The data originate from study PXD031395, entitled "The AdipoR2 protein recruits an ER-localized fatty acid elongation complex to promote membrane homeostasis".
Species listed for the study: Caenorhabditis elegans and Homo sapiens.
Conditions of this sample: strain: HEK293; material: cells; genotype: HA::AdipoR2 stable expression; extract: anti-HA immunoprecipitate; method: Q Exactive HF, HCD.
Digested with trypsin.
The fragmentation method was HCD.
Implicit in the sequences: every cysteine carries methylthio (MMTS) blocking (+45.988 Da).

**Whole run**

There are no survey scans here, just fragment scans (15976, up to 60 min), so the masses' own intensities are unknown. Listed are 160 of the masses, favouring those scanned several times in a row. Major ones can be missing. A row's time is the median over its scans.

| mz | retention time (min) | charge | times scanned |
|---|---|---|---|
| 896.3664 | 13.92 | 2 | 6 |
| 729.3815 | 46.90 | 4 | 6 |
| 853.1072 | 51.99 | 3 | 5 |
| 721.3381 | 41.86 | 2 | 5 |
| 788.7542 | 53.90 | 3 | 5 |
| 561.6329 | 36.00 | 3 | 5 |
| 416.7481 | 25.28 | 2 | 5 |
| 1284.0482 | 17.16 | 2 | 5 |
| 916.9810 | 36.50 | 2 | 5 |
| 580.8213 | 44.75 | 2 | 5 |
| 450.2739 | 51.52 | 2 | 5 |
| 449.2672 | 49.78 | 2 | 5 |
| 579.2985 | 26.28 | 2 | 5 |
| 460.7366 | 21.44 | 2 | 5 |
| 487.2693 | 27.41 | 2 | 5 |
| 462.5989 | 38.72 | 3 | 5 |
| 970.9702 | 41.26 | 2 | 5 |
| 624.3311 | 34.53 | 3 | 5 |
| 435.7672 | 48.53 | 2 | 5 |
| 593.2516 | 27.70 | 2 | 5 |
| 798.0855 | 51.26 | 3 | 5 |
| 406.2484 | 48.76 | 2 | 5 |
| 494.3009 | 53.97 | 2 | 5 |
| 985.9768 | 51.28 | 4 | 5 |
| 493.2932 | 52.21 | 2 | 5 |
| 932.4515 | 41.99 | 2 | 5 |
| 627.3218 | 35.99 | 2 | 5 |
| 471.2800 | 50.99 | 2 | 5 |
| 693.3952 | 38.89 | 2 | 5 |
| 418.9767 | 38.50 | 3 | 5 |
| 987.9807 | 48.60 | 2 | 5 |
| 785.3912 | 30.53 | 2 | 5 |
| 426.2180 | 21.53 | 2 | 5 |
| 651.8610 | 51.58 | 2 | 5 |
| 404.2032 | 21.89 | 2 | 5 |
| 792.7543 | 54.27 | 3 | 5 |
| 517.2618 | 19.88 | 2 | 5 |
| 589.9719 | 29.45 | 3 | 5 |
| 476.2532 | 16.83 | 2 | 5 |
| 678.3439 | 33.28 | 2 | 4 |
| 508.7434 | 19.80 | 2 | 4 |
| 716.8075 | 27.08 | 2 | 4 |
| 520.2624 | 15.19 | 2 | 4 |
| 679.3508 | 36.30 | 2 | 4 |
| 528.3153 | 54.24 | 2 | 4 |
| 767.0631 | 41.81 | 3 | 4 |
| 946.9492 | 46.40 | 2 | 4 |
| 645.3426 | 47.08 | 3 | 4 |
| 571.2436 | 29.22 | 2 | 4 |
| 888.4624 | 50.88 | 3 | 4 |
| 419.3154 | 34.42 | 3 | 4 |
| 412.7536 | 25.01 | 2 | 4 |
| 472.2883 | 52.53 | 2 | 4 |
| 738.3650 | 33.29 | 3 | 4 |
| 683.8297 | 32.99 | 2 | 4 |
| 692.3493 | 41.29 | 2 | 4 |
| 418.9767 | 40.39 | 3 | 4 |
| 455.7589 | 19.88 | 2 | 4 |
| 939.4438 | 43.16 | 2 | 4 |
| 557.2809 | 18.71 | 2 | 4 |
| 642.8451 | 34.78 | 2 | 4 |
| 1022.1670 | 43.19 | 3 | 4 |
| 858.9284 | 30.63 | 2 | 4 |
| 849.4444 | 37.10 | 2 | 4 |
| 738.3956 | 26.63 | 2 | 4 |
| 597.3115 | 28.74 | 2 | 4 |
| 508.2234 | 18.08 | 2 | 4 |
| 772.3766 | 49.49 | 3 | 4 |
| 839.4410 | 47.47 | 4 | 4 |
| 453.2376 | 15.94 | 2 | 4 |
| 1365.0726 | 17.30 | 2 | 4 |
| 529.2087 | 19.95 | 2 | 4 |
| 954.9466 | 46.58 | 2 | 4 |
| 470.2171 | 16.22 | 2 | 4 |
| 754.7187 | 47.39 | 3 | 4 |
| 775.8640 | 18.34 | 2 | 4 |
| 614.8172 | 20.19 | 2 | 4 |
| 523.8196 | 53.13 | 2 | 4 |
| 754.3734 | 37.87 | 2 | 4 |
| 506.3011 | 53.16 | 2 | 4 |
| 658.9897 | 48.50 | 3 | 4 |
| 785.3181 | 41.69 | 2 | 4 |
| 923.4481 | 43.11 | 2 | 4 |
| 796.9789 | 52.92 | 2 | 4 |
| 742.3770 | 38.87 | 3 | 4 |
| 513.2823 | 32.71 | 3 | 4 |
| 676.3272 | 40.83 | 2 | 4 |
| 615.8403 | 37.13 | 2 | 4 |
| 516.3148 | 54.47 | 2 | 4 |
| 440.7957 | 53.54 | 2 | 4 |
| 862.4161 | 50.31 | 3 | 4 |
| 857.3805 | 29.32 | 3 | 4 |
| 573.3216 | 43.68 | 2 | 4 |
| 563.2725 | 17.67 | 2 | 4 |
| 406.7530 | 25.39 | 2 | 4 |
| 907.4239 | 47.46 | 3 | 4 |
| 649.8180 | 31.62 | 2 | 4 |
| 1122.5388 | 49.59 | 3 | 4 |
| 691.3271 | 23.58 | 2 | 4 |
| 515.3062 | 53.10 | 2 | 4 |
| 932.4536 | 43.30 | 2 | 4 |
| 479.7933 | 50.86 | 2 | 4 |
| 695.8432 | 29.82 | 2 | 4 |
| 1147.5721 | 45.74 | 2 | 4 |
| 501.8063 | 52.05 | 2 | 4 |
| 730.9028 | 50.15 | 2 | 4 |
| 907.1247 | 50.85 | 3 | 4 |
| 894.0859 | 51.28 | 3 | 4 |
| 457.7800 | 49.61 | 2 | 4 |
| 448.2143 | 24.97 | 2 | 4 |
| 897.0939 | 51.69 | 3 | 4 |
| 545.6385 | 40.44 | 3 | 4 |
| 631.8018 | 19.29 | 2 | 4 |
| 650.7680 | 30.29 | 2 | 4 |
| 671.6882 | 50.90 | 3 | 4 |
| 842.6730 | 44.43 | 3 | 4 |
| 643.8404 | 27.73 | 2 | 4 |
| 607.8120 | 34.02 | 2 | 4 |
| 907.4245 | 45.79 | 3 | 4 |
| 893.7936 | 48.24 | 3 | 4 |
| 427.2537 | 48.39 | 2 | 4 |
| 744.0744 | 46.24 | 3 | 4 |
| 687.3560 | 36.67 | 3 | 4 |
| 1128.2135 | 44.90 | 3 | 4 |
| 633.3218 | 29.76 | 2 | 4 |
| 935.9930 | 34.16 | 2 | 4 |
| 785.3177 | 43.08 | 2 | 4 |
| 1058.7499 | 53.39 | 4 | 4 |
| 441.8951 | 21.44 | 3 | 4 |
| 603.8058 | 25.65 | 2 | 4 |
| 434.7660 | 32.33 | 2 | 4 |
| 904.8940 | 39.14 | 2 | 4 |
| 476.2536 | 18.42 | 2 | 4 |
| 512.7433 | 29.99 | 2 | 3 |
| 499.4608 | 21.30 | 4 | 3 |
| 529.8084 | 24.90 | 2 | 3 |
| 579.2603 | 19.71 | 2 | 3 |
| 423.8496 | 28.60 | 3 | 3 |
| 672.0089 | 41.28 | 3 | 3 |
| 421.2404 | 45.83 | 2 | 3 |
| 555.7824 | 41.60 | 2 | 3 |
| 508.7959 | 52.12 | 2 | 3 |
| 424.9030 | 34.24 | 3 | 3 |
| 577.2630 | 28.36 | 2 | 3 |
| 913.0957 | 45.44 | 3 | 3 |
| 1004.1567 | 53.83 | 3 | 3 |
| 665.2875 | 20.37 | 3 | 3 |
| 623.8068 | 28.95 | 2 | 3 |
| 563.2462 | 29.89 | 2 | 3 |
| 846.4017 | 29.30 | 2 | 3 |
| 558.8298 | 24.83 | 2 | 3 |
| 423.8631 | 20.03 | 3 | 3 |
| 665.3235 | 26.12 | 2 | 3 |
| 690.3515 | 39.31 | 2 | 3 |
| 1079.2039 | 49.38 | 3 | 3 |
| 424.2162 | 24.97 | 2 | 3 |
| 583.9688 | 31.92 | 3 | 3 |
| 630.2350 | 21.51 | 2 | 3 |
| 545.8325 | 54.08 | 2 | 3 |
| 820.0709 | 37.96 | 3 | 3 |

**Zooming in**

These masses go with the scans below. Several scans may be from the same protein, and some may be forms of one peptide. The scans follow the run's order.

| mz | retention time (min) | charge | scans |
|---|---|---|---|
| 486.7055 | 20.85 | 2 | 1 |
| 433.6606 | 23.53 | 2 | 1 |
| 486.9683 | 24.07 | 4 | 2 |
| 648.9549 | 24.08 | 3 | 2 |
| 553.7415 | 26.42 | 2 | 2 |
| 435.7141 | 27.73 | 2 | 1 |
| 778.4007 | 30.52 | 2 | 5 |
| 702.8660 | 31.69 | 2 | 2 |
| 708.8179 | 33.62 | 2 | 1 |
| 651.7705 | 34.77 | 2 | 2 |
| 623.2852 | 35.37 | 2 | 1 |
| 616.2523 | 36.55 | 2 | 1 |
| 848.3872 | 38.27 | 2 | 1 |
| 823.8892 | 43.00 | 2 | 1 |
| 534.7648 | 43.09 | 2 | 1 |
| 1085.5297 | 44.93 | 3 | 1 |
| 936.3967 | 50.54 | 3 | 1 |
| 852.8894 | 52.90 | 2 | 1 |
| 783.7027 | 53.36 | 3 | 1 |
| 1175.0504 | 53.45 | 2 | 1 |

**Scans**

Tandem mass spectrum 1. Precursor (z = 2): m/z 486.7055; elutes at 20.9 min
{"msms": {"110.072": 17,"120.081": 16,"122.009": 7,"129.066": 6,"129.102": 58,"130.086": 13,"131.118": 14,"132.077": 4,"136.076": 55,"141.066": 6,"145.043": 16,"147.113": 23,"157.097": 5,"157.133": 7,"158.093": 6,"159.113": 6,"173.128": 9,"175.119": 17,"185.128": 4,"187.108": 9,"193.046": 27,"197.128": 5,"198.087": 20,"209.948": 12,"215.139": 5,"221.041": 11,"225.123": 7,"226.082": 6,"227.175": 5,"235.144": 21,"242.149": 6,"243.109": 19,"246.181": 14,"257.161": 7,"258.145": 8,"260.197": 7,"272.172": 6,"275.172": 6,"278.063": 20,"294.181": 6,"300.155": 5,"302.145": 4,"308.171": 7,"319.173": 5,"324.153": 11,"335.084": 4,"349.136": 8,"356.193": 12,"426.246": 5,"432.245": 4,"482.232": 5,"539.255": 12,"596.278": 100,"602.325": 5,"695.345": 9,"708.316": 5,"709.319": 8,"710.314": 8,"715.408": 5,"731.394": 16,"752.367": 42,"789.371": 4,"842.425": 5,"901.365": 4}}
Explained peaks:
* 596.278 = y6
* 136.076 = imm. Y
* 752.367 = y8
* 193.046 = a2
* 278.063 = b3
* 175.119 = y1
* 539.255 = y5
* 221.041 = b2
* 695.345 = y7
* 158.093 = y1-NH3
* 319.173 = y3
* 482.232 = y4
* 302.145 = y3-NH3
* 901.365 = y9
Peptide call: ACGVGGYGSR
ID confidence: 0.99
Protein: Keratin, type II cytoskeletal 5 (KRT5, P13647) (or a close relative), a common contaminant

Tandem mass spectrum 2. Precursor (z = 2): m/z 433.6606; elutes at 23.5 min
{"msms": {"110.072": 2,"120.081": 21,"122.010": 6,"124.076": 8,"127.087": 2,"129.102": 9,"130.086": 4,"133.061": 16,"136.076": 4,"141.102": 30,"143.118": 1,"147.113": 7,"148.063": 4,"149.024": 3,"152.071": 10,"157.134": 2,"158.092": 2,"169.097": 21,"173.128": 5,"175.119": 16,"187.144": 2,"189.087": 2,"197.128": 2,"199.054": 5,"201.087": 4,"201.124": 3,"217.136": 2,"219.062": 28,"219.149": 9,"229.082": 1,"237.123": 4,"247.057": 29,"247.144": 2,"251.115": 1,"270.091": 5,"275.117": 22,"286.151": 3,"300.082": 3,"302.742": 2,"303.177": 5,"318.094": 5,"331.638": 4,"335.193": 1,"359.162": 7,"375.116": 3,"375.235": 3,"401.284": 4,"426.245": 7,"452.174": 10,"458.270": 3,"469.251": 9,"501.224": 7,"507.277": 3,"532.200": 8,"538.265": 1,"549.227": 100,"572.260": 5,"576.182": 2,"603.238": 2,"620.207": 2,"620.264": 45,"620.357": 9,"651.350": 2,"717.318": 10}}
Explained peaks:
* 549.227 = y4
* 620.264 = y5
* 141.102 = int. PA-CO
* 247.057 = b2
* 219.062 = a2
* 275.117 = y4^2
* 169.097 = int. PA
* 175.119 = y1
* 717.318 = y6
* 452.174 = y3
* 532.200 = y4-NH3
* 359.162 = y6^2
* 122.010 = a1
* 303.177 = y2
* 318.094 = b3
* 375.116 = int. PCQ
* 300.082 = b3-H2O
* 286.151 = y2-NH3
* 603.238 = y5-NH3
* 158.092 = y1-NH3
Peptide call: CPAPCQR
ID confidence: 0.99
Protein: Protein KPLCE (KPLCE, Q5T750)

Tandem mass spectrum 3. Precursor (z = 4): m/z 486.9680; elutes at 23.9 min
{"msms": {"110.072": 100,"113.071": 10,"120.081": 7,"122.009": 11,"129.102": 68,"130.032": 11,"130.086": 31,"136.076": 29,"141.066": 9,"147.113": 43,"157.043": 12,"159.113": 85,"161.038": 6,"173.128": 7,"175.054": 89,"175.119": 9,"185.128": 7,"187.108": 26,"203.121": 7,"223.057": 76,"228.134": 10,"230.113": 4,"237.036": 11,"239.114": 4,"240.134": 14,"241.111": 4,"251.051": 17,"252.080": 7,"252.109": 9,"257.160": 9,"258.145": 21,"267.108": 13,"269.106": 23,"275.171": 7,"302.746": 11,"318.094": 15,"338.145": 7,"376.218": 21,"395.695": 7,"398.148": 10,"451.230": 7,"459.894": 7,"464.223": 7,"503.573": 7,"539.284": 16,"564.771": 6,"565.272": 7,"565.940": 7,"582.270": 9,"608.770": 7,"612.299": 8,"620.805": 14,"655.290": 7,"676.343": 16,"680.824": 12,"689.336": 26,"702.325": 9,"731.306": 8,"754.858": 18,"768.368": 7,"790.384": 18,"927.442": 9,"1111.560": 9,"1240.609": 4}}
Explained peaks:
* 110.072 = imm. H
* 159.113 = int. SV-CO
* 223.057 = a2
* 129.102 = y1-H2O
* 147.113 = y1
* 130.086 = y1-NH3
* 136.076 = imm. Y
* 187.108 = int. SV
* 689.336 = y11^2
* 269.106 = int. MH
* 376.218 = y3
* 258.145 = y2-NH3
* 790.384 = y6
* 754.858 = y12^2
* 251.051 = b2
* 539.284 = y4
* 676.343 = y5
* 620.805 = y10^2
* 267.108 = int. HE
* 680.824 = y11-NH3^2
* 237.036 = int. CS
* 398.148 = int. MHE
* 927.442 = y7
* 257.160 = y2-H2O
* 252.109 = int. HN
* 1111.560 = y9
* 612.299 = y10-NH3^2
* 503.573 = y12^3
* 185.128 = int. AL
* 459.894 = y11^3
* 275.171 = y2
* 338.145 = int. HEA
* 451.230 = int. HEAL
* 464.223 = y7^2
* 395.695 = y6^2
* 230.113 = int. TQ
* 241.111 = int. MH-CO
* 1240.609 = y10
* 239.114 = int. HE-CO
Peptide call: TCSVMHEALHNHYTQK
ID confidence: 0.99

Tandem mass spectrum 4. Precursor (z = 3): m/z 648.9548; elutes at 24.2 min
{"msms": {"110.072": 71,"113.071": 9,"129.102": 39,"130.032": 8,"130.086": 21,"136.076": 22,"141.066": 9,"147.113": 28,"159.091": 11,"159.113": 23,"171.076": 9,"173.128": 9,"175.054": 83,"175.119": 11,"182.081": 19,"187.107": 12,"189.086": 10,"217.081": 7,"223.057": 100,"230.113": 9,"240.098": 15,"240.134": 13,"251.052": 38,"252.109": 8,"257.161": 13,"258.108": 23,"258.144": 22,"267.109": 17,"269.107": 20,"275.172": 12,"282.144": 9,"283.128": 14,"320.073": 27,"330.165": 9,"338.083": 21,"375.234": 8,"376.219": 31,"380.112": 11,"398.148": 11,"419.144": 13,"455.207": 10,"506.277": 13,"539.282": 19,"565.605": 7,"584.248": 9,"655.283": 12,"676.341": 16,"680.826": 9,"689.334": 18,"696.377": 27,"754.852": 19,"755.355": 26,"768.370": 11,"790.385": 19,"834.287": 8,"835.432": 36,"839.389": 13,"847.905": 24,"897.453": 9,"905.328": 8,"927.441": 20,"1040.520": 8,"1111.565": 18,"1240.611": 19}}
Same neutral mass as scan 3, at another charge and at about the same time. Recurring here: scan 3's y4, y5, y6, y7, y9, y10, y11^2 and y12^2.
Explained peaks:
* 223.057 = a2
* 110.072 = imm. H
* 129.102 = y1-H2O
* 251.052 = b2
* 376.219 = y3
* 147.113 = y1
* 320.073 = b3-H2O
* 755.355 = y12^2 M+1
* 847.905 = y14^2
* 159.113 = int. SV-CO
* 136.076 = imm. Y
* 258.144 = y2-NH3
* 130.086 = y1-NH3
* 338.083 = b3
* 269.107 = int. MH
* 927.441 = y7
* 1240.611 = y10
* 790.385 = y6
* 754.852 = y12^2
* 539.282 = y4
* 689.334 = y11^2
* 1111.565 = y9
* 267.109 = int. HE
* 676.341 = y5
* 419.144 = b4-H2O
* 839.389 = y14-NH3^2
* 257.161 = y2-H2O
* 275.172 = y2
* 187.107 = int. SV
* 398.148 = int. MHE
* 455.207 = int. SVMH
* 230.113 = int. TQ
* 680.826 = y11-NH3^2
* 330.165 = y5-NH3^2
* 1040.520 = y8
* 252.109 = int. HN
* 905.328 = b8
* 834.287 = b7
* 565.605 = y14^3
Peptide call: TCSVMHEALHNHYTQK
ID confidence: 0.99

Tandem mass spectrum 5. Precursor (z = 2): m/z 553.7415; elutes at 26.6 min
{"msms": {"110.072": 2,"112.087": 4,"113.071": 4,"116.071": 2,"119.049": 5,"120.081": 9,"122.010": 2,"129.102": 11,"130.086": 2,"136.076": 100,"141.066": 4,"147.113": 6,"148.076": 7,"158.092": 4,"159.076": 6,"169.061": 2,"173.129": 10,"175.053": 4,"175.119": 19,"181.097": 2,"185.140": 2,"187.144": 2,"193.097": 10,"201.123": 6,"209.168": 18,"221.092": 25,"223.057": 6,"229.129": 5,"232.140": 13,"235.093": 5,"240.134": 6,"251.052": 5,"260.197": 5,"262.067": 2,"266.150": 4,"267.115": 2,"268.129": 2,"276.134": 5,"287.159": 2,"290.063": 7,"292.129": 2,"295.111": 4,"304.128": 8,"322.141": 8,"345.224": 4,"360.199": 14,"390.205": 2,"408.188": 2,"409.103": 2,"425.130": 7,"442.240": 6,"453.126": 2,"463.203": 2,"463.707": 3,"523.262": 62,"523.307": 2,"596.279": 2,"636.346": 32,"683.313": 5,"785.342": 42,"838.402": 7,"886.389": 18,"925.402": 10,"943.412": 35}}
Explained peaks:
* 136.076 = imm. Y
* 523.262 = y4
* 785.342 = y6
* 943.412 = y8
* 636.346 = y5
* 221.092 = b2
* 175.119 = y1
* 886.389 = y7
* 360.199 = y3
* 232.140 = y2
* 925.402 = y8-H2O
* 193.097 = a2
* 304.128 = b3-H2O
* 322.141 = b3
* 159.076 = int. GT
* 223.057 = int. TC-CO
* 251.052 = int. TC
* 158.092 = y1-NH3
* 141.066 = int. GT-H2O
* 112.087 = imm. R-NH3
* 463.203 = y8-H2O^2
* 292.129 = int. YQ
* 453.126 = b4-H2O
Peptide call: YGTCIYQGR
ID confidence: 0.99
Protein: Neutrophil defensin 3 (DEFA3, P59666) (or a close relative)

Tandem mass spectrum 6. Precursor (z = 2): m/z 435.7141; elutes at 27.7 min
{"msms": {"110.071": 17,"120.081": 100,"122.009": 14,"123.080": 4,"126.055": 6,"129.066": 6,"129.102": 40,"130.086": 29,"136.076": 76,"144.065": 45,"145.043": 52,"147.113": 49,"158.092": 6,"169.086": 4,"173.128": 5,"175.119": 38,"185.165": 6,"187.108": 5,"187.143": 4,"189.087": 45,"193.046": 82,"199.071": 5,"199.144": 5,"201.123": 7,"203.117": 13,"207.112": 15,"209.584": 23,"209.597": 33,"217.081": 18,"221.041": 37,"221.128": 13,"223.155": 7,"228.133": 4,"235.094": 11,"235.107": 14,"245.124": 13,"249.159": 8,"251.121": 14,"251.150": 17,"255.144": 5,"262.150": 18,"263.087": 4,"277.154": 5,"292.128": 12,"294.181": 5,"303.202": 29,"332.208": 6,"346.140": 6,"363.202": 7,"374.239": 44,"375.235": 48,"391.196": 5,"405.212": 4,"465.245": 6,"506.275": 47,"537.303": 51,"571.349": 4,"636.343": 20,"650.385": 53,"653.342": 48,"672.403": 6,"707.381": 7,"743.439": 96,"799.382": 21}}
Explained peaks:
* 193.046 = a2
* 136.076 = imm. Y
* 650.385 = y6
* 537.303 = y5
* 147.113 = y1
* 374.239 = y4
* 129.102 = y1-H2O
* 221.041 = b2
* 303.202 = y3
* 130.086 = y1-NH3
* 799.382 = y7
* 292.128 = int. YAG
* 391.196 = int. YAGV
* 228.133 = int. AGV
* 405.212 = int. LYAG
Peptide call: ACLYAGVK
ID confidence: 0.99
Protein: Glutamine synthetase (GLUL, P15104)

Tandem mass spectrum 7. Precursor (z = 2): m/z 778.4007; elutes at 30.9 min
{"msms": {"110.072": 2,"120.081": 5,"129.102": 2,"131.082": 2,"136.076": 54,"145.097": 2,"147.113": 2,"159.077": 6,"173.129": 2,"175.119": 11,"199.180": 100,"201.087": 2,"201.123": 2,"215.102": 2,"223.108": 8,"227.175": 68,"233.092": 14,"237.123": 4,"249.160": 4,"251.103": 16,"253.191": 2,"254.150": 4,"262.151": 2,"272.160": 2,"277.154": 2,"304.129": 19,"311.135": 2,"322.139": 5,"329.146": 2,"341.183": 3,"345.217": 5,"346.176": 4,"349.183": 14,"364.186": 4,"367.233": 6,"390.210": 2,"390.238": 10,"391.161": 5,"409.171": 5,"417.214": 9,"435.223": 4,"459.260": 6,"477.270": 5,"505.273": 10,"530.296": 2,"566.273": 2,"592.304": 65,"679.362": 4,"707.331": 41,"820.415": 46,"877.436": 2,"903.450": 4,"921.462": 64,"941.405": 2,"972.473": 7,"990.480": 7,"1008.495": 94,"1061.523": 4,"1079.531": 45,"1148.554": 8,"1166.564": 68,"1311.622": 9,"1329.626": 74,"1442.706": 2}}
Explained peaks: none made
Peptide call: not identified

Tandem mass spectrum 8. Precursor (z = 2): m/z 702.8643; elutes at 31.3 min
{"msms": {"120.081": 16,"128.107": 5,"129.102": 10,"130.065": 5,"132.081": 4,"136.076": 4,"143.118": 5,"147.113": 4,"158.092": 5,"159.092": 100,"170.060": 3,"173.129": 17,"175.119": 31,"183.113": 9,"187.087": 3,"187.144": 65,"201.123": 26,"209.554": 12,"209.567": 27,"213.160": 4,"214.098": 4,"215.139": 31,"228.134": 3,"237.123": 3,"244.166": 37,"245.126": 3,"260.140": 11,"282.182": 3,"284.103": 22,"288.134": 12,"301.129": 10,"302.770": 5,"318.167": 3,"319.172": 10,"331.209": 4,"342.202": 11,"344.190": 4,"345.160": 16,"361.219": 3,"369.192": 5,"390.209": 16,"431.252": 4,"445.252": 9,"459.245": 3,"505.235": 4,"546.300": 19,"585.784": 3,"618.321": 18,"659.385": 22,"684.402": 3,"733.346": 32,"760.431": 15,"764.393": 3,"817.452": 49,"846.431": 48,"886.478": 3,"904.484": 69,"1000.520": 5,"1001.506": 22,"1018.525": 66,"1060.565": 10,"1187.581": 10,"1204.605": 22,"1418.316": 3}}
Explained peaks:
* 159.092 = imm. W
* 904.484 = y9
* 1018.525 = y10
* 187.144 = int. TL-CO
* 817.452 = y8
* 175.119 = y1
* 215.139 = int. TL
* 201.123 = b2
* 1204.605 = y11
* 1001.506 = y10-NH3
* 659.385 = y6
* 546.300 = y5
* 173.129 = a2
* 760.431 = y7
* 288.134 = int. TW
* 260.140 = int. TW-CO
* 1187.581 = y11-NH3
* 301.129 = int. WN
* 445.252 = y4
* 183.113 = b2-H2O
* 369.192 = b3-H2O
* 158.092 = y1-NH3
* 1000.520 = y10-H2O
* 331.209 = y3
* 886.478 = y9-H2O
Peptide call: VTWNSGTLTNGVR
ID confidence: 0.99

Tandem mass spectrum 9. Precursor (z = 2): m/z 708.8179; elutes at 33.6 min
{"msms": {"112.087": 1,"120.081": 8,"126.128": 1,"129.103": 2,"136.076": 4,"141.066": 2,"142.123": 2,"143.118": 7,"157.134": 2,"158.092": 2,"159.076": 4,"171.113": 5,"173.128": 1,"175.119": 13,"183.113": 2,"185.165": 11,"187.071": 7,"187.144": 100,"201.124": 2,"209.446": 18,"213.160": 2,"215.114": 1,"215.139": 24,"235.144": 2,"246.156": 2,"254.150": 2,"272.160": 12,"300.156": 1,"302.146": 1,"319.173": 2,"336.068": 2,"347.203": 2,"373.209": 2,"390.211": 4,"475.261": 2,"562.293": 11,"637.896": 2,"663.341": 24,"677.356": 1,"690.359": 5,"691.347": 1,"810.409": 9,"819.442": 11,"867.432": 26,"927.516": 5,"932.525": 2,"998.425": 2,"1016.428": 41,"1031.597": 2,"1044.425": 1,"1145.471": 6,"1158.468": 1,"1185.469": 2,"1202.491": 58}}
Explained peaks:
* 187.144 = a2
* 1202.491 = y11
* 1016.428 = y9
* 867.432 = y8
* 663.341 = y6
* 215.139 = b2
* 175.119 = y1
* 272.160 = b3
* 562.293 = y5
* 810.409 = y7
* 120.081 = imm. F
* 143.118 = int. LG-CO
* 187.071 = int. GE
* 1145.471 = y10
* 171.113 = int. LG
* 159.076 = int. GE-CO
* 347.203 = y3
* 1185.469 = y11-NH3
* 158.092 = y1-NH3
* 254.150 = b3-H2O
* 336.068 = int. GEC
* 998.425 = y9-H2O
* 246.156 = y2
* 475.261 = y4
* 300.156 = int. LGE
* 112.087 = imm. R-NH3
Peptide call: TLGECGFTSQTAR
ID confidence: 0.99
Protein: Elongin-B (ELOB, Q15370)

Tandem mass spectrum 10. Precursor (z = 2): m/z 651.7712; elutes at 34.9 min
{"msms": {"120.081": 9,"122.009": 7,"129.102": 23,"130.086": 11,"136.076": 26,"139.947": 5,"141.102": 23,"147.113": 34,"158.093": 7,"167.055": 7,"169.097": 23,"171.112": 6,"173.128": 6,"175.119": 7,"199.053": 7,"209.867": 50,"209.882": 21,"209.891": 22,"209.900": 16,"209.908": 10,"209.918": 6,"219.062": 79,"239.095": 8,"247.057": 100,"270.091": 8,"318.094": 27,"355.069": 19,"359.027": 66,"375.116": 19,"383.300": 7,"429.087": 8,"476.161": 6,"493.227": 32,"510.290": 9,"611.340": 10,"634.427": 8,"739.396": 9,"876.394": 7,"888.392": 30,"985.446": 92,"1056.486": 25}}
Explained peaks:
* 247.057 = b2
* 985.446 = y8
* 219.062 = a2
* 147.113 = y1
* 493.227 = y8^2
* 888.392 = y7
* 318.094 = b3
* 136.076 = imm. Y
* 1056.486 = y9
* 169.097 = int. PA
* 129.102 = y1-H2O
* 141.102 = int. PA-CO
* 375.116 = int. PCQ
* 130.086 = y1-NH3
* 611.340 = y5
* 510.290 = y4
* 739.396 = y6
* 122.009 = a1
* 476.161 = int. PCQT
Peptide call: CPAPCQTTYVK
ID confidence: 0.99
Protein: Protein KPLCE (KPLCE, Q5T750)

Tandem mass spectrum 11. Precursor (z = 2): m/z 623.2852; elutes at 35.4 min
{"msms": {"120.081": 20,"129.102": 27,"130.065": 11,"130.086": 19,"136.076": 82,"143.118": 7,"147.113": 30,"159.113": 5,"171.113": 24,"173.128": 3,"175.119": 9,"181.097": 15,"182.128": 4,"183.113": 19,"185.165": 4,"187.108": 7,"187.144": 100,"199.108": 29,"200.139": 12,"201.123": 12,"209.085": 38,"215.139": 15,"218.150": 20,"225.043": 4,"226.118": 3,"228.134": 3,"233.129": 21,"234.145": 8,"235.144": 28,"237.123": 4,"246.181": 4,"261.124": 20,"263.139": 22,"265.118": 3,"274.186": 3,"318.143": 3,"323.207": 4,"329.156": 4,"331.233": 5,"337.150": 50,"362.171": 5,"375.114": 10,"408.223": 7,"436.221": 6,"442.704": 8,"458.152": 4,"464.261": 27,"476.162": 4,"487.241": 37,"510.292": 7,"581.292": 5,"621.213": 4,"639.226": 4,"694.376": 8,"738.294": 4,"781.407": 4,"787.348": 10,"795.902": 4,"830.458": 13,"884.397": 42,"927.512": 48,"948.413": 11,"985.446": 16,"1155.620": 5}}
Explained peaks:
* 136.076 = imm. Y
* 884.397 = y7
* 147.113 = y1
* 129.102 = y1-H2O
* 233.129 = a2
* 261.124 = b2
* 130.086 = y1-NH3
* 985.446 = y8
* 375.114 = int. PCQ
* 787.348 = y6
* 442.704 = y7^2
* 510.292 = y4
* 362.171 = b3
* 476.162 = int. TPCQ
* 246.181 = y2
* 738.294 = int. PCQTYV
* 639.226 = int. PCQTY
Peptide call: YPTPCQTYVK
ID confidence: 0.99
Protein: Protein KPLCE (KPLCE, Q5T750)

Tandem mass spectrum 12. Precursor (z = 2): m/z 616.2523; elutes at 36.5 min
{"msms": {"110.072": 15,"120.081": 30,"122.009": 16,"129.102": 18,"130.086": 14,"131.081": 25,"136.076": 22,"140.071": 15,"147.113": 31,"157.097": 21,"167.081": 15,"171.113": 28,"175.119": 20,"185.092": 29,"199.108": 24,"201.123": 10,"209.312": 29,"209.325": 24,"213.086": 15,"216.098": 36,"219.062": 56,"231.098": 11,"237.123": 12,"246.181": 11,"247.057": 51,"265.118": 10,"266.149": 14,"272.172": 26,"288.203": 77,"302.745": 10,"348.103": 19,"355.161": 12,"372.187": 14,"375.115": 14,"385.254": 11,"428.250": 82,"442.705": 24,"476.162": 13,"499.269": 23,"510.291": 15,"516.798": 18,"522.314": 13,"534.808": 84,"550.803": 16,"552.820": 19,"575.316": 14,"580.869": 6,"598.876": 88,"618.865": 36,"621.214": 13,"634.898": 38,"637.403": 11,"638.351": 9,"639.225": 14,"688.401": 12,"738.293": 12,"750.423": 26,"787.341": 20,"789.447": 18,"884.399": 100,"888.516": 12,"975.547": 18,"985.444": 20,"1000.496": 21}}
Explained peaks:
* 884.399 = y7
* 219.062 = a2
* 247.057 = b2
* 147.113 = y1
* 442.705 = y7^2
* 136.076 = imm. Y
* 787.341 = y6
* 985.444 = y8
* 348.103 = b3
* 129.102 = y1-H2O
* 122.009 = a1
* 510.291 = y4
* 375.115 = int. PCQ
* 130.086 = y1-NH3
* 639.225 = int. PCQTY
* 476.162 = int. TPCQ
* 738.293 = int. PCQTYV
* 246.181 = y2
* 638.351 = y5
Peptide call: CPTPCQTYVK
ID confidence: 0.99
Protein: Protein KPLCE (KPLCE, Q5T750)

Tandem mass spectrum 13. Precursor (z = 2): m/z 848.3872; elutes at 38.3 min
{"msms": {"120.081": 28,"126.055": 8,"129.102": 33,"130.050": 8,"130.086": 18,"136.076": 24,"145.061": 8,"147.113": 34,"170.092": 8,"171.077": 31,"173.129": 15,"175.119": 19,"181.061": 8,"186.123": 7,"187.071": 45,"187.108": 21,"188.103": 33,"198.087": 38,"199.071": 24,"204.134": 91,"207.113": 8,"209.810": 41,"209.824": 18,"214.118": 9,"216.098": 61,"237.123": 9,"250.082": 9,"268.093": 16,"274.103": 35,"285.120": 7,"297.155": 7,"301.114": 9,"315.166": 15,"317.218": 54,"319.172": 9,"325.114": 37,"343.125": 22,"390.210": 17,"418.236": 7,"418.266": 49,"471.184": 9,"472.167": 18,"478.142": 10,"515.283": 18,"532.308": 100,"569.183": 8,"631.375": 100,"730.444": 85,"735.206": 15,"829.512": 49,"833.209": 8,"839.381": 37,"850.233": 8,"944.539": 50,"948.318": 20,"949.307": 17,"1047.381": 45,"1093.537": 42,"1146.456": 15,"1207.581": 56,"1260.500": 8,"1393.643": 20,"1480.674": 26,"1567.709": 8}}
Explained peaks:
* 631.375 = y6
* 532.308 = y5
* 204.134 = y2
* 730.444 = y7
* 216.098 = b2
* 1207.581 = y11
* 317.218 = y3
* 944.539 = y9
* 418.266 = y4
* 829.512 = y8
* 187.071 = int. GE
* 1047.381 = b10-H2O
* 1093.537 = y10
* 198.087 = b2-H2O
* 839.381 = p-H2O^2
* 274.103 = int. SGE
* 147.113 = y1
* 129.102 = y1-H2O
* 188.103 = a2
* 1480.674 = y14
* 199.071 = b2-NH3
* 343.125 = b4-NH3
* 187.108 = y2-NH3
* 1393.643 = y13
* 948.318 = b9-H2O
* 130.086 = y1-NH3
* 472.167 = b5-NH3
* 515.283 = y5-NH3
* 949.307 = b9-NH3
* 315.166 = int. VNT
* 1146.456 = b11-H2O
* 735.206 = b7-NH3
* 478.142 = int. NCDV
* 471.184 = b5-H2O
* 301.114 = int. GEN
* 214.118 = int. VN
* 850.233 = b8-NH3
* 145.061 = int. SG
* 1260.500 = b12-H2O
* 1567.709 = y15
* 285.120 = b3-H2O
* 297.155 = int. VNT-H2O
* 186.123 = y2-H2O
Peptide call: QSSGENCDVVVNTLGK
ID confidence: 0.99
Protein: Polymeric immunoglobulin receptor (PIGR, P01833)

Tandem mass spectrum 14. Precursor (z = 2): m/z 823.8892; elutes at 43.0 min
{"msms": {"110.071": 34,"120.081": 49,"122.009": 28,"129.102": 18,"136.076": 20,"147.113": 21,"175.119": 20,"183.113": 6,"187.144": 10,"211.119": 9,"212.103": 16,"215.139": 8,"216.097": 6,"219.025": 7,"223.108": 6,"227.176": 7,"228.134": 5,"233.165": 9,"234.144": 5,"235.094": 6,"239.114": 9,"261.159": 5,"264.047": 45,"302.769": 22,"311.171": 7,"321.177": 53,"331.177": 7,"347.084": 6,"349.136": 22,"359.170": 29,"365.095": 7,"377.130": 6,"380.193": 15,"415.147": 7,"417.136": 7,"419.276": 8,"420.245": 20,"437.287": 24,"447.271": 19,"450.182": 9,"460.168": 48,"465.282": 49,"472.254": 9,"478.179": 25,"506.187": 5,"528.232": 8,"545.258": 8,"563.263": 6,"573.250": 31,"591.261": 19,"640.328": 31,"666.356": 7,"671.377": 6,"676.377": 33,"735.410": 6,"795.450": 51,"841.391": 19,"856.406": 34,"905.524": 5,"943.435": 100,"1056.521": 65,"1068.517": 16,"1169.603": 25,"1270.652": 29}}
Explained peaks:
* 943.435 = y9
* 1056.521 = y10
* 321.177 = y3
* 460.168 = b5-H2O
* 264.047 = b3
* 856.406 = y8
* 573.250 = b6-H2O
* 640.328 = y6
* 1270.652 = y12
* 1169.603 = y11
* 478.179 = b5
* 349.136 = a4
* 147.113 = y1
* 136.076 = imm. Y
* 420.245 = y4
* 591.261 = b6
* 129.102 = y1-H2O
* 187.144 = int. IT-CO
* 450.182 = a5
* 215.139 = int. IT
* 227.176 = int. LI
* 377.130 = b4
* 234.144 = y2
Peptide call: GGCITLISSEGYVSSK
ID confidence: 0.99
Protein: Polymeric immunoglobulin receptor (PIGR, P01833)

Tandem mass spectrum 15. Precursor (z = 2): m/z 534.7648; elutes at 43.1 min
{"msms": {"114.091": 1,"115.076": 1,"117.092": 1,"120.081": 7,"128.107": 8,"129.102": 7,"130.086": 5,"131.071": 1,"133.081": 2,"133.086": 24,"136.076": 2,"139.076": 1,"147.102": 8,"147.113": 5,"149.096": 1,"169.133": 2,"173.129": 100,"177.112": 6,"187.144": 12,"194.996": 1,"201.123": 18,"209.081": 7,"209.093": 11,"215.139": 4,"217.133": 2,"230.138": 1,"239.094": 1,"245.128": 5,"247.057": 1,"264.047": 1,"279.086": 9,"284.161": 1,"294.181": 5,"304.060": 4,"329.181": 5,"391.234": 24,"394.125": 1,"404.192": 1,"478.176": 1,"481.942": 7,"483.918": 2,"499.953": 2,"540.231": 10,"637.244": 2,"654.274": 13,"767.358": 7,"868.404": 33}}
Explained peaks:
* 173.129 = a2
* 868.404 = y7
* 391.234 = y3
* 201.123 = b2
* 654.274 = y5
* 187.144 = int. TI-CO
* 540.231 = y4
* 120.081 = imm. F
* 767.358 = y6
* 129.102 = y1-H2O
* 147.113 = y1
* 294.181 = y2
* 329.181 = int. TIN
* 245.128 = int. PF
* 130.086 = y1-NH3
* 215.139 = int. TI
* 217.133 = int. PF-CO
* 637.244 = y5-NH3
* 284.161 = b3-H2O
* 478.176 = int. TINC
* 394.125 = int. CPF
* 264.047 = int. NC
* 247.057 = int. CP
Peptide call: TVTINCPFK
ID confidence: 0.99
Protein: Polymeric immunoglobulin receptor (PIGR, P01833)

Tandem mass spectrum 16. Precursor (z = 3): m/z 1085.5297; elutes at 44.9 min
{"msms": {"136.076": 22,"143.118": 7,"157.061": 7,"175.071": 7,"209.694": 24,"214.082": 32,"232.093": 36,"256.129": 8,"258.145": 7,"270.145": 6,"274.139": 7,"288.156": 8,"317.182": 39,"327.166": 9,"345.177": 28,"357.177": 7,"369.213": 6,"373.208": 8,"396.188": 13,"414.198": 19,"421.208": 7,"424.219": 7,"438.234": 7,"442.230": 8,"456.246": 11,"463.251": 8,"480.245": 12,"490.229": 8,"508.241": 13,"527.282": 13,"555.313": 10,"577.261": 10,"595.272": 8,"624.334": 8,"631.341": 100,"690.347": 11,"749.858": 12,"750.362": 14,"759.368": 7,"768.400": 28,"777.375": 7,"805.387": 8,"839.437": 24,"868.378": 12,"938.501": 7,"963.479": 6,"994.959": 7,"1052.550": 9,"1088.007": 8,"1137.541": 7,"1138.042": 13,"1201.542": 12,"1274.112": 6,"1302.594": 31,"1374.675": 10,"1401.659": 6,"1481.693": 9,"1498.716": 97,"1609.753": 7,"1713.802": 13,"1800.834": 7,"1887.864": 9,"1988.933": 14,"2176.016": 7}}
Explained peaks:
* 631.341 = y6
* 1498.716 = y14
* 317.182 = a4
* 232.093 = b3
* 214.082 = b3-H2O
* 1302.594 = y12
* 768.400 = y7
* 345.177 = b4
* 839.437 = y8
* 136.076 = imm. Y
* 1988.933 = y19
* 750.362 = y14^2 M+1
* 1713.802 = y16
* 508.241 = b5
* 1138.042 = y22^2 M+1
* 480.245 = a5
* 1201.542 = y11
* 749.858 = y14^2
* 690.347 = b7-H2O
* 577.261 = b6-H2O
* 1481.693 = y14-NH3
* 1052.550 = y10
* 1887.864 = y18
* 327.166 = b4-H2O
* 595.272 = b6
* 463.251 = y4
* 373.208 = int. SSVV
* 256.129 = int. SSV-H2O
* 288.156 = int. SLS
* 490.229 = b5-H2O
* 1088.007 = y21^2
* 938.501 = y9
* 994.959 = y19^2
* 1609.753 = y15-NH3
* 175.071 = b2
* 274.139 = int. SSV
* 157.061 = b2-H2O
* 777.375 = b8-H2O
* 1800.834 = y17
* 1137.541 = y22^2
* 421.208 = int. SGLY
* 258.145 = int. SGL
* 1274.112 = y25^2
* 1401.659 = y13
* 963.479 = b10-H2O
* 270.145 = int. PAT
Peptide call: SSGLYSLSSVVSVTSSSQPVTCNVAHPATNTK
ID confidence: 0.99

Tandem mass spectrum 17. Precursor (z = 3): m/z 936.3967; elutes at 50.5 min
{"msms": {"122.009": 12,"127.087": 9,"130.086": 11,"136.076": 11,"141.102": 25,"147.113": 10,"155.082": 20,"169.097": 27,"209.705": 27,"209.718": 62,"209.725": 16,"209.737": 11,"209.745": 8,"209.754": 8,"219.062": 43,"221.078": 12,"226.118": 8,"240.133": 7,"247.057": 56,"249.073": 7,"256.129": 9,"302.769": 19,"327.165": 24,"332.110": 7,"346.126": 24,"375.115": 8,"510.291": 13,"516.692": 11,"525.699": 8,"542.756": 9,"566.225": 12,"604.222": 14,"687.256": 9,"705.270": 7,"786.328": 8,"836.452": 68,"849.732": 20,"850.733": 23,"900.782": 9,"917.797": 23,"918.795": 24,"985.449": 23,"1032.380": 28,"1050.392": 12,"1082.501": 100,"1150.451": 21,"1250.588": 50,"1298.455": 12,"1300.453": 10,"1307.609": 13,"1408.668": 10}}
Explained peaks:
* 1082.501 = y9
* 836.452 = y7
* 247.057 = b2
* 1250.588 = y11
* 219.062 = a2
* 1032.380 = b9-H2O
* 169.097 = int. PA
* 141.102 = int. PA-CO
* 327.165 = int. PTQ
* 346.126 = b3
* 985.449 = y8
* 155.082 = int. GP
* 604.222 = int. PCQTQ
* 510.291 = y4
* 1307.609 = y12
* 122.009 = a1
* 1050.392 = b9
* 221.078 = int. VC-CO
* 1298.455 = b11
* 136.076 = imm. Y
* 130.086 = y1-NH3
* 147.113 = y1
* 1408.668 = y13
* 127.087 = int. GP-CO
* 256.129 = int. TGP
* 226.118 = int. GPA
* 375.115 = int. PCQ
* 705.270 = int. PCQTQT
* 249.073 = int. VC
Peptide call: CPVPCQTQTVCVTGPAPCPTQTYVK via the M+2 peak
ID confidence: 0.99
Protein: Protein KPLCE (KPLCE, Q5T750)

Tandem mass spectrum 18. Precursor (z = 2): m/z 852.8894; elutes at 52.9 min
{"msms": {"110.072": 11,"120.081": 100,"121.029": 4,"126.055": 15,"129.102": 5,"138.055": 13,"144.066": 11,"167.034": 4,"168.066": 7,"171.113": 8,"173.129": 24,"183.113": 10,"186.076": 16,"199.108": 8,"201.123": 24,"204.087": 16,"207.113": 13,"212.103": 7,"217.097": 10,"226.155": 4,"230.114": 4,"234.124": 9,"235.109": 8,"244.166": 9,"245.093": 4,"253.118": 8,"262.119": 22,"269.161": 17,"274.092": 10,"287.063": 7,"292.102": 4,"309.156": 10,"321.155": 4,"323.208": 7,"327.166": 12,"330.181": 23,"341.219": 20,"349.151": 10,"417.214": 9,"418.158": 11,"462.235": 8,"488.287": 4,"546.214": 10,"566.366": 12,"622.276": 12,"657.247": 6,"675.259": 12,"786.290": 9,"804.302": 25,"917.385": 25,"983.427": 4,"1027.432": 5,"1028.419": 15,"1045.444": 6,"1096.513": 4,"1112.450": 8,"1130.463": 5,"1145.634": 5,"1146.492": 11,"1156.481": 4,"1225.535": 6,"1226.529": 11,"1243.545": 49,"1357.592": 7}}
Explained peaks:
* 120.081 = imm. F
* 1243.545 = y10
* 804.302 = y6
* 917.385 = y7
* 201.123 = b2
* 173.129 = a2
* 330.181 = b3-H2O
* 262.119 = int. FN
* 269.161 = y2
* 1028.419 = y8-NH3
* 207.113 = int. SF-CO
* 327.166 = int. PTQ
* 675.259 = y5
* 622.276 = y10^2
* 110.072 = imm. H
* 1146.492 = y9
* 418.158 = y3
* 1226.529 = y10-NH3
* 309.156 = int. PTQ-H2O
* 217.097 = int. SF-H2O
* 183.113 = b2-H2O
* 349.151 = int. SFN
* 546.214 = y4
* 786.290 = y6-H2O
* 234.124 = int. FN-CO
* 171.113 = int. PT-CO
* 462.235 = b4
* 235.109 = int. SF
* 199.108 = int. PT
* 1357.592 = y11
* 212.103 = int. NP
* 287.063 = int. CH
* 1045.444 = y8
* 1225.535 = y10-H2O
* 657.247 = y5-H2O
* 1027.432 = y8-H2O
* 230.114 = int. TQ
Peptide call: LSFNPTQLEEQCHI
ID confidence: 0.99
Protein: Beta-lactoglobulin (LGB, P02754, Bos taurus), a common contaminant

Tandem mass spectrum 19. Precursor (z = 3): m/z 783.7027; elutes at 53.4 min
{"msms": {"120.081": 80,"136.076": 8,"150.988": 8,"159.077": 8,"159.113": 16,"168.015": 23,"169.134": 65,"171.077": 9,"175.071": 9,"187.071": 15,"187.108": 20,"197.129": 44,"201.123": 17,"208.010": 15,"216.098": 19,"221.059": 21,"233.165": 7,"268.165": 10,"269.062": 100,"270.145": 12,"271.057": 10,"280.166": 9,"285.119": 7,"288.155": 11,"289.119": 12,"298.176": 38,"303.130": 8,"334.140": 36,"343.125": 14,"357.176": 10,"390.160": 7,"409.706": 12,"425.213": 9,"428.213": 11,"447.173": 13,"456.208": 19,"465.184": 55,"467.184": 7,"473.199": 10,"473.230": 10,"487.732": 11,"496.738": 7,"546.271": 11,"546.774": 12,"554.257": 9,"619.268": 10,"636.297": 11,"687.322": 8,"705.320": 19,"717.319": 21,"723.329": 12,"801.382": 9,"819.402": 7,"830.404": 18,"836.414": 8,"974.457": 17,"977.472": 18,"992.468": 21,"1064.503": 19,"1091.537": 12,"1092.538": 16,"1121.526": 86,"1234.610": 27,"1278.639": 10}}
Explained peaks:
* 269.062 = y2
* 465.184 = y4
* 298.176 = int. PVT
* 168.015 = y1
* 992.468 = b10-H2O
* 456.208 = b5-NH3
* 216.098 = b2
* 705.320 = b7-H2O
* 1092.538 = b11-H2O M+1
* 343.125 = b4-NH3
* 447.173 = y4-H2O
* 270.145 = int. SLS-H2O
* 1091.537 = b11-H2O
* 723.329 = b7
* 636.297 = b6
* 288.155 = int. SLS
* 473.230 = b5
* 619.268 = b6-NH3
* 280.166 = int. PVT-H2O
* 836.414 = b8
* 136.076 = imm. Y
* 303.130 = b3
* 285.119 = b3-H2O
* 390.160 = int. SSSQ
Peptide call: QSSGLYSLSSVVSVTSSSQPVTC
ID confidence: 0.90

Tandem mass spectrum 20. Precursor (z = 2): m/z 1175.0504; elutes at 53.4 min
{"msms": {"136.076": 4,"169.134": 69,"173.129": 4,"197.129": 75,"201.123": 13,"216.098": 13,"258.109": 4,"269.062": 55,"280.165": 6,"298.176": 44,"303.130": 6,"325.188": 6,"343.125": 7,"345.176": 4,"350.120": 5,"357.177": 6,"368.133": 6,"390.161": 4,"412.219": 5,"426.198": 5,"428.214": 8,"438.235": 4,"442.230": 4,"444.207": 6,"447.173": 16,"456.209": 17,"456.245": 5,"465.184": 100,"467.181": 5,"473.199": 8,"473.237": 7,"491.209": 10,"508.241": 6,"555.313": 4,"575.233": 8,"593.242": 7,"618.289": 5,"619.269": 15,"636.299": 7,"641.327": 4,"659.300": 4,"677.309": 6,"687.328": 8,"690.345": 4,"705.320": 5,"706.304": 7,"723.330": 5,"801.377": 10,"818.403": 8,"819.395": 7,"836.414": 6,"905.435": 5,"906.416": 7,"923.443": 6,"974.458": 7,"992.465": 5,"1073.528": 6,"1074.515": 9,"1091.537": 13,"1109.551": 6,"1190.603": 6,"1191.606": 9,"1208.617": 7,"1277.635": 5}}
The same neutral mass as scan 19, at another charge and at about the same time. The peaks in common include scan 19's b2, b3, b5, b6, b7, b8, y2 and y4.
Explained peaks:
* 465.184 = y4
* 197.129 = int. PV
* 169.134 = int. PV-CO
* 269.062 = y2
* 298.176 = int. PVT
* 456.209 = b5-NH3
* 447.173 = y4-H2O
* 619.269 = b6-NH3
* 201.123 = int. SL
* 216.098 = b2
* 1091.537 = b11-H2O
* 1191.606 = b12-H2O M+1
* 818.403 = b8-H2O
* 575.233 = y5-H2O
* 906.416 = b9-NH3
* 636.299 = b6
* 1208.617 = b12
* 343.125 = b4-NH3
* 593.242 = y5
* 473.237 = b5
* 819.395 = b8-NH3
* 706.304 = b7-NH3
* 1190.603 = b12-H2O
* 368.133 = y3
* 280.165 = int. PVT-H2O
* 1109.551 = b11
* 836.414 = b8
* 923.443 = b9
* 325.188 = int. QPV
* 303.130 = b3
* 992.465 = b10-H2O
* 1277.635 = b13-H2O
* 618.289 = b6-H2O
* 723.330 = b7
* 905.435 = b9-H2O
* 705.320 = b7-H2O
* 412.219 = int. SQPV
* 350.120 = y3-H2O
* 345.176 = int. SSGL
* 390.161 = int. SSSQ
* 173.129 = int. SL-CO
* 136.076 = imm. Y
Peptide call: QSSGLYSLSSVVSVTSSSQPVTC
ID confidence: 0.99

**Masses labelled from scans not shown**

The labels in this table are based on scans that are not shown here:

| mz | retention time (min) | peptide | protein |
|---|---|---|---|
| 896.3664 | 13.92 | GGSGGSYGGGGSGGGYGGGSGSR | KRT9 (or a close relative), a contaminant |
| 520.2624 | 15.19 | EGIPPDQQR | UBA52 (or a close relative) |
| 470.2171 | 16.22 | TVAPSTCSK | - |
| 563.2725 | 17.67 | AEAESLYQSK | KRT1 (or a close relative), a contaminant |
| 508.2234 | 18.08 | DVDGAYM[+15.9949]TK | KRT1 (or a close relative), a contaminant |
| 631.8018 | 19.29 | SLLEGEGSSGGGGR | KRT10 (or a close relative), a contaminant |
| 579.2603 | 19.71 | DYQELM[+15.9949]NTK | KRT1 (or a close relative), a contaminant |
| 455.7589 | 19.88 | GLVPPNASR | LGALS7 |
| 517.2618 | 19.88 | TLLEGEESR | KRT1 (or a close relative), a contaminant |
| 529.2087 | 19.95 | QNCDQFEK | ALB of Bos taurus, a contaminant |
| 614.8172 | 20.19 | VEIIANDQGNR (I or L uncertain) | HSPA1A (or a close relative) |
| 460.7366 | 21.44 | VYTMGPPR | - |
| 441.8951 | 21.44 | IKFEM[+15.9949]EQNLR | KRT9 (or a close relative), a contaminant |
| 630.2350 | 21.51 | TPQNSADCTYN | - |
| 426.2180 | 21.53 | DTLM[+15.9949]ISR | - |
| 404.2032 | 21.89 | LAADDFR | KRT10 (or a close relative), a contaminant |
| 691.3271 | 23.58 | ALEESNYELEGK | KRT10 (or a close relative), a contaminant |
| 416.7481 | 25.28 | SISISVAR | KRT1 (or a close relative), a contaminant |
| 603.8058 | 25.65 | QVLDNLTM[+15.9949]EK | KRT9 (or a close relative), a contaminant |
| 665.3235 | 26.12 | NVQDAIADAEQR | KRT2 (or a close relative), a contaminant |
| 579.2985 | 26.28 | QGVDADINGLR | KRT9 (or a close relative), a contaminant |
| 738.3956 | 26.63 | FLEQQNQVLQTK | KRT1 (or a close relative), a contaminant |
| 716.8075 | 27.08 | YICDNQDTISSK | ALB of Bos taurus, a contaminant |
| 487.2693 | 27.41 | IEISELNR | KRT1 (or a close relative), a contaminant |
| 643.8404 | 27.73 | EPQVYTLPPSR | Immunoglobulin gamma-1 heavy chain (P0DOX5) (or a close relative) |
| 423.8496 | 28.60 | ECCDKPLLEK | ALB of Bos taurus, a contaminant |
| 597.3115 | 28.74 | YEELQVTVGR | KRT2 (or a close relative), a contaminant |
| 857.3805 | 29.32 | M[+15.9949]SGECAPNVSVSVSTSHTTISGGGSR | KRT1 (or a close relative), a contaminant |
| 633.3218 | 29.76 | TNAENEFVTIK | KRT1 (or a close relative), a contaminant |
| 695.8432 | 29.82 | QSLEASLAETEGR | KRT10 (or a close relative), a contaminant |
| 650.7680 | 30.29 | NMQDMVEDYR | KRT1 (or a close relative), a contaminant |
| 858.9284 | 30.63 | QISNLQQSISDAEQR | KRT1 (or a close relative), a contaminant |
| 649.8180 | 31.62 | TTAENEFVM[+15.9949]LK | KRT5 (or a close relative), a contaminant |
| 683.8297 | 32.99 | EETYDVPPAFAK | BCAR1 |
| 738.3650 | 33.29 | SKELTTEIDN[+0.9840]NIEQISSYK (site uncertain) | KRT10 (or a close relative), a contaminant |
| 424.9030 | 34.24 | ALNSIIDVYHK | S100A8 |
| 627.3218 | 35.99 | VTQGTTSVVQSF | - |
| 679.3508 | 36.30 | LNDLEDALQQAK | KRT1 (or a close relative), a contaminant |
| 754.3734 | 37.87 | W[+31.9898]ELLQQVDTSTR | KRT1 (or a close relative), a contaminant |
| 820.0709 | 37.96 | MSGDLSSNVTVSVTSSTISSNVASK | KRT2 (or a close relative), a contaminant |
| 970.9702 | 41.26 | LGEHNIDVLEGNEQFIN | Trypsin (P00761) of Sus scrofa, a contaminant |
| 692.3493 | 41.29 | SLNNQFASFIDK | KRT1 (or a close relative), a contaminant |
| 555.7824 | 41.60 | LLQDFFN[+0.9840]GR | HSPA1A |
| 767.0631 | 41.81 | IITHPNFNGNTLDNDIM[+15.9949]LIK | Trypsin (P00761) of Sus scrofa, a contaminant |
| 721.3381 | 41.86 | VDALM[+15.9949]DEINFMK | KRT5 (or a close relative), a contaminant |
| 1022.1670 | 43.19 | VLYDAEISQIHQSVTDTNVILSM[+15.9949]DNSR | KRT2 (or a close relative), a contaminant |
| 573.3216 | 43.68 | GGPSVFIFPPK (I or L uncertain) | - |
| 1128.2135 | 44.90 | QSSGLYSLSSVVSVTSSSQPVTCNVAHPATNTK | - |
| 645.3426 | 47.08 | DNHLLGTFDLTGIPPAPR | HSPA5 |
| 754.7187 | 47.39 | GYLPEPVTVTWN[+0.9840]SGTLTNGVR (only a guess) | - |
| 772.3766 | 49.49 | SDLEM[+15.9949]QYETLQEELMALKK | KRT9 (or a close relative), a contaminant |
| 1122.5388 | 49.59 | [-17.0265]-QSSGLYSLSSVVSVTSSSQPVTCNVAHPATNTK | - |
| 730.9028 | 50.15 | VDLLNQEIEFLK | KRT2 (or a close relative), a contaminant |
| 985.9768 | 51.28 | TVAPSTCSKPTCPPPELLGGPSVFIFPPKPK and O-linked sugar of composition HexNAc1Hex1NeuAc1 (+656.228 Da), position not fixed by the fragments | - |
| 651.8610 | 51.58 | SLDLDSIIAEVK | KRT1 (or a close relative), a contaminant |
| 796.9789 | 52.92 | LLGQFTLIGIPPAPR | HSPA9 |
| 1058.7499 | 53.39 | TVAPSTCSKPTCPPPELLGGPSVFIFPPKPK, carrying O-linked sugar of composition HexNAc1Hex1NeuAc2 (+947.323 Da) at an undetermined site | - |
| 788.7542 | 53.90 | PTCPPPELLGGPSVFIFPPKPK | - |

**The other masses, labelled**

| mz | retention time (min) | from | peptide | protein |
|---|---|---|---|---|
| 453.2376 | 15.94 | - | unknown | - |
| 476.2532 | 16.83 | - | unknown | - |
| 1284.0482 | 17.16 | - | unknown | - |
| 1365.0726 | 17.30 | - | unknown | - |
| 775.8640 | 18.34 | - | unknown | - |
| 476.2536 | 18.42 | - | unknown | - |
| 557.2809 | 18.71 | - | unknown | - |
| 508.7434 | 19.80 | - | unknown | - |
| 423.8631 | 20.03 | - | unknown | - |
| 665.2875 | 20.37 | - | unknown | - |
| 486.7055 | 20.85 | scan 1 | ACGVGGYGSR | KRT5 (or a close relative), a contaminant |
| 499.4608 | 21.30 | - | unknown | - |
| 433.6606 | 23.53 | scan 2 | CPAPCQR | KPLCE |
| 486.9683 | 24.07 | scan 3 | TCSVMHEALHNHYTQK | - |
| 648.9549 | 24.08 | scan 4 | TCSVMHEALHNHYTQK | - |
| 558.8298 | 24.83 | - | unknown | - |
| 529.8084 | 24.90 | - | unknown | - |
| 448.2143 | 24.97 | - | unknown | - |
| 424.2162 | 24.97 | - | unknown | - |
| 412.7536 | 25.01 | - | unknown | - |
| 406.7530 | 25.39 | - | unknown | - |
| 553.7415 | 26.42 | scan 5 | YGTCIYQGR | DEFA3 (or a close relative) |
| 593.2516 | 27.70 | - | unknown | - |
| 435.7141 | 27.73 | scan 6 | ACLYAGVK | GLUL |
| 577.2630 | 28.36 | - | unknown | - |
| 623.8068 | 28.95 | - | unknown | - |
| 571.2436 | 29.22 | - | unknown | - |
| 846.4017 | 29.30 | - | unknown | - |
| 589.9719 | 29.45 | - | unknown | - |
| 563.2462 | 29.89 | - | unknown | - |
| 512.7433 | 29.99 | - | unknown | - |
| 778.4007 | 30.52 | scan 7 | unknown | - |
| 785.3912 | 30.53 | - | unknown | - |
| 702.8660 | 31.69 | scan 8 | VTWNSGTLTNGVR | - |
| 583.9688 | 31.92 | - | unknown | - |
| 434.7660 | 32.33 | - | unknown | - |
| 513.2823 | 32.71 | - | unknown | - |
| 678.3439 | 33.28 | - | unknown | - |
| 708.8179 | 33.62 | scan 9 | TLGECGFTSQTAR | ELOB |
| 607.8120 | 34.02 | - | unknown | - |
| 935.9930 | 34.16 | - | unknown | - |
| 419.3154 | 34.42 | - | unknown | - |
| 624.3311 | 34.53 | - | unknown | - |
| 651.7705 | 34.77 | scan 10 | CPAPCQTTYVK | KPLCE |
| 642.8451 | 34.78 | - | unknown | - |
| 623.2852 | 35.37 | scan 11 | YPTPCQTYVK | KPLCE |
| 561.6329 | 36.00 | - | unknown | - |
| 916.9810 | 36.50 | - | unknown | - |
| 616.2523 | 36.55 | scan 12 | CPTPCQTYVK | KPLCE |
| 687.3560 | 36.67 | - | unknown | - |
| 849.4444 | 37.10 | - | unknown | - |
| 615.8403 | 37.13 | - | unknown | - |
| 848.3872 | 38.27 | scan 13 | QSSGENCDVVVNTLGK | PIGR |
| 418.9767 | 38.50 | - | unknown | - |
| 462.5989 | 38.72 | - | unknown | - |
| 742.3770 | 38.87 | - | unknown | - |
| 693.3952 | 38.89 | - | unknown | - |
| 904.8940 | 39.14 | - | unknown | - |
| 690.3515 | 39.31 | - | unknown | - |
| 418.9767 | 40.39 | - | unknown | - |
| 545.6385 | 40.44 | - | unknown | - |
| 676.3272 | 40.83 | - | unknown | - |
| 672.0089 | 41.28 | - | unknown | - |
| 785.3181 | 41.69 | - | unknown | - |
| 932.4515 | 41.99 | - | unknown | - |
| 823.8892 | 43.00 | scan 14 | GGCITLISSEGYVSSK | PIGR |
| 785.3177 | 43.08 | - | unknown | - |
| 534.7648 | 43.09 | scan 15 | TVTINCPFK | PIGR |
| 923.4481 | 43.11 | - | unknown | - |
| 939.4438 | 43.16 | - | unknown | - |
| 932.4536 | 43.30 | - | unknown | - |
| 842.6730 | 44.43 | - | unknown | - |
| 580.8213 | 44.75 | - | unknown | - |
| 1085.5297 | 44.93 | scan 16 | SSGLYSLSSVVSVTSSSQPVTCNVAHPATNTK | - |
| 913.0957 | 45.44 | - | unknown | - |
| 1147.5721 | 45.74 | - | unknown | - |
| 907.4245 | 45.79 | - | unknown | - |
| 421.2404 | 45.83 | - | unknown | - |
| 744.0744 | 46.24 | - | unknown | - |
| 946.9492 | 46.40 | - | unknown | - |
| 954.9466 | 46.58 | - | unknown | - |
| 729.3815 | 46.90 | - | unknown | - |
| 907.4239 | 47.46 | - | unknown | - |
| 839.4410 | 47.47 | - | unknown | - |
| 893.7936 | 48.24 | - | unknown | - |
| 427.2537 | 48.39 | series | probably an ethoxylated polymer, in a series with steps of C2H4O | - |
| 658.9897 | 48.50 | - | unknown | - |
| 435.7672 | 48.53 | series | probably an ethoxylated polymer, in a series with steps of C2H4O | - |
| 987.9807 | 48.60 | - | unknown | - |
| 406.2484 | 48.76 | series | probably an ethoxylated polymer, in a series with steps of C2H4O | - |
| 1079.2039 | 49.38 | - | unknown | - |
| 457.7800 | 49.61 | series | probably an ethoxylated polymer, in a series with steps of C2H4O | - |
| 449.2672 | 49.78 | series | probably an ethoxylated polymer, in a series with steps of C2H4O | - |
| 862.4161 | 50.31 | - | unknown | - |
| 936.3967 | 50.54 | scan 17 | CPVPCQTQTVCVTGPAPCPTQTYVK via the M+2 peak | KPLCE |
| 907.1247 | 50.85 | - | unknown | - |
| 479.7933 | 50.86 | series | probably an ethoxylated polymer, in a series with steps of C2H4O | - |
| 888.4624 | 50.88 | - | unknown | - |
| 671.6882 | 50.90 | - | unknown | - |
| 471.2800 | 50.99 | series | probably an ethoxylated polymer, in a series with steps of C2H4O | - |
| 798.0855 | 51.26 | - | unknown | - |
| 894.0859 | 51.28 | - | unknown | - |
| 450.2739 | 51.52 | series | probably an ethoxylated polymer, in a series with steps of C2H4O | - |
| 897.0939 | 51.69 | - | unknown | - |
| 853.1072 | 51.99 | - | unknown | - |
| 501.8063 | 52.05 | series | probably an ethoxylated polymer, in a series with steps of C2H4O | - |
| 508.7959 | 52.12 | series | probably an ethoxylated polymer, in a series with steps of C2H4O | - |
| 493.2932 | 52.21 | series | probably an ethoxylated polymer, in a series with steps of C2H4O | - |
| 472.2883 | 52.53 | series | probably an ethoxylated polymer, in a series with steps of C2H4O | - |
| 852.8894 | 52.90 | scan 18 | LSFNPTQLEEQCHI | LGB of Bos taurus, a contaminant |
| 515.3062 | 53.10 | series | probably an ethoxylated polymer, in a series with steps of C2H4O | - |
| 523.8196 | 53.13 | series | probably an ethoxylated polymer, in a series with steps of C2H4O | - |
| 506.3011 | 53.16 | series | probably an ethoxylated polymer, in a series with steps of C2H4O | - |
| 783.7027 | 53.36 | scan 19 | QSSGLYSLSSVVSVTSSSQPVTC | - |
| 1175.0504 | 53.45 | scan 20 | QSSGLYSLSSVVSVTSSSQPVTC | - |
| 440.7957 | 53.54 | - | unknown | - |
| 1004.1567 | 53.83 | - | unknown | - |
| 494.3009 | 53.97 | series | probably an ethoxylated polymer, in a series with steps of C2H4O | - |
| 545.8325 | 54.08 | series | probably an ethoxylated polymer, in a series with steps of C2H4O | - |
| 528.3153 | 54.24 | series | probably an ethoxylated polymer, in a series with steps of C2H4O | - |
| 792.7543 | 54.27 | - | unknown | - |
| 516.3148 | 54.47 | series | probably an ethoxylated polymer, in a series with steps of C2H4O | - |

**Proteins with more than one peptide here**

- Scans 2, 10, 11, 12 and 17: 5 peptides of Protein KPLCE (KPLCE, Q5T750). These scans cover residues 33-57, 70-76 and 81-111 of its 250 residues.
- Scans 13, 14 and 15: 3 peptides of Polymeric immunoglobulin receptor (PIGR, P01833). These scans cover residues 62-77, 147-155 and 273-288 of its 764 residues.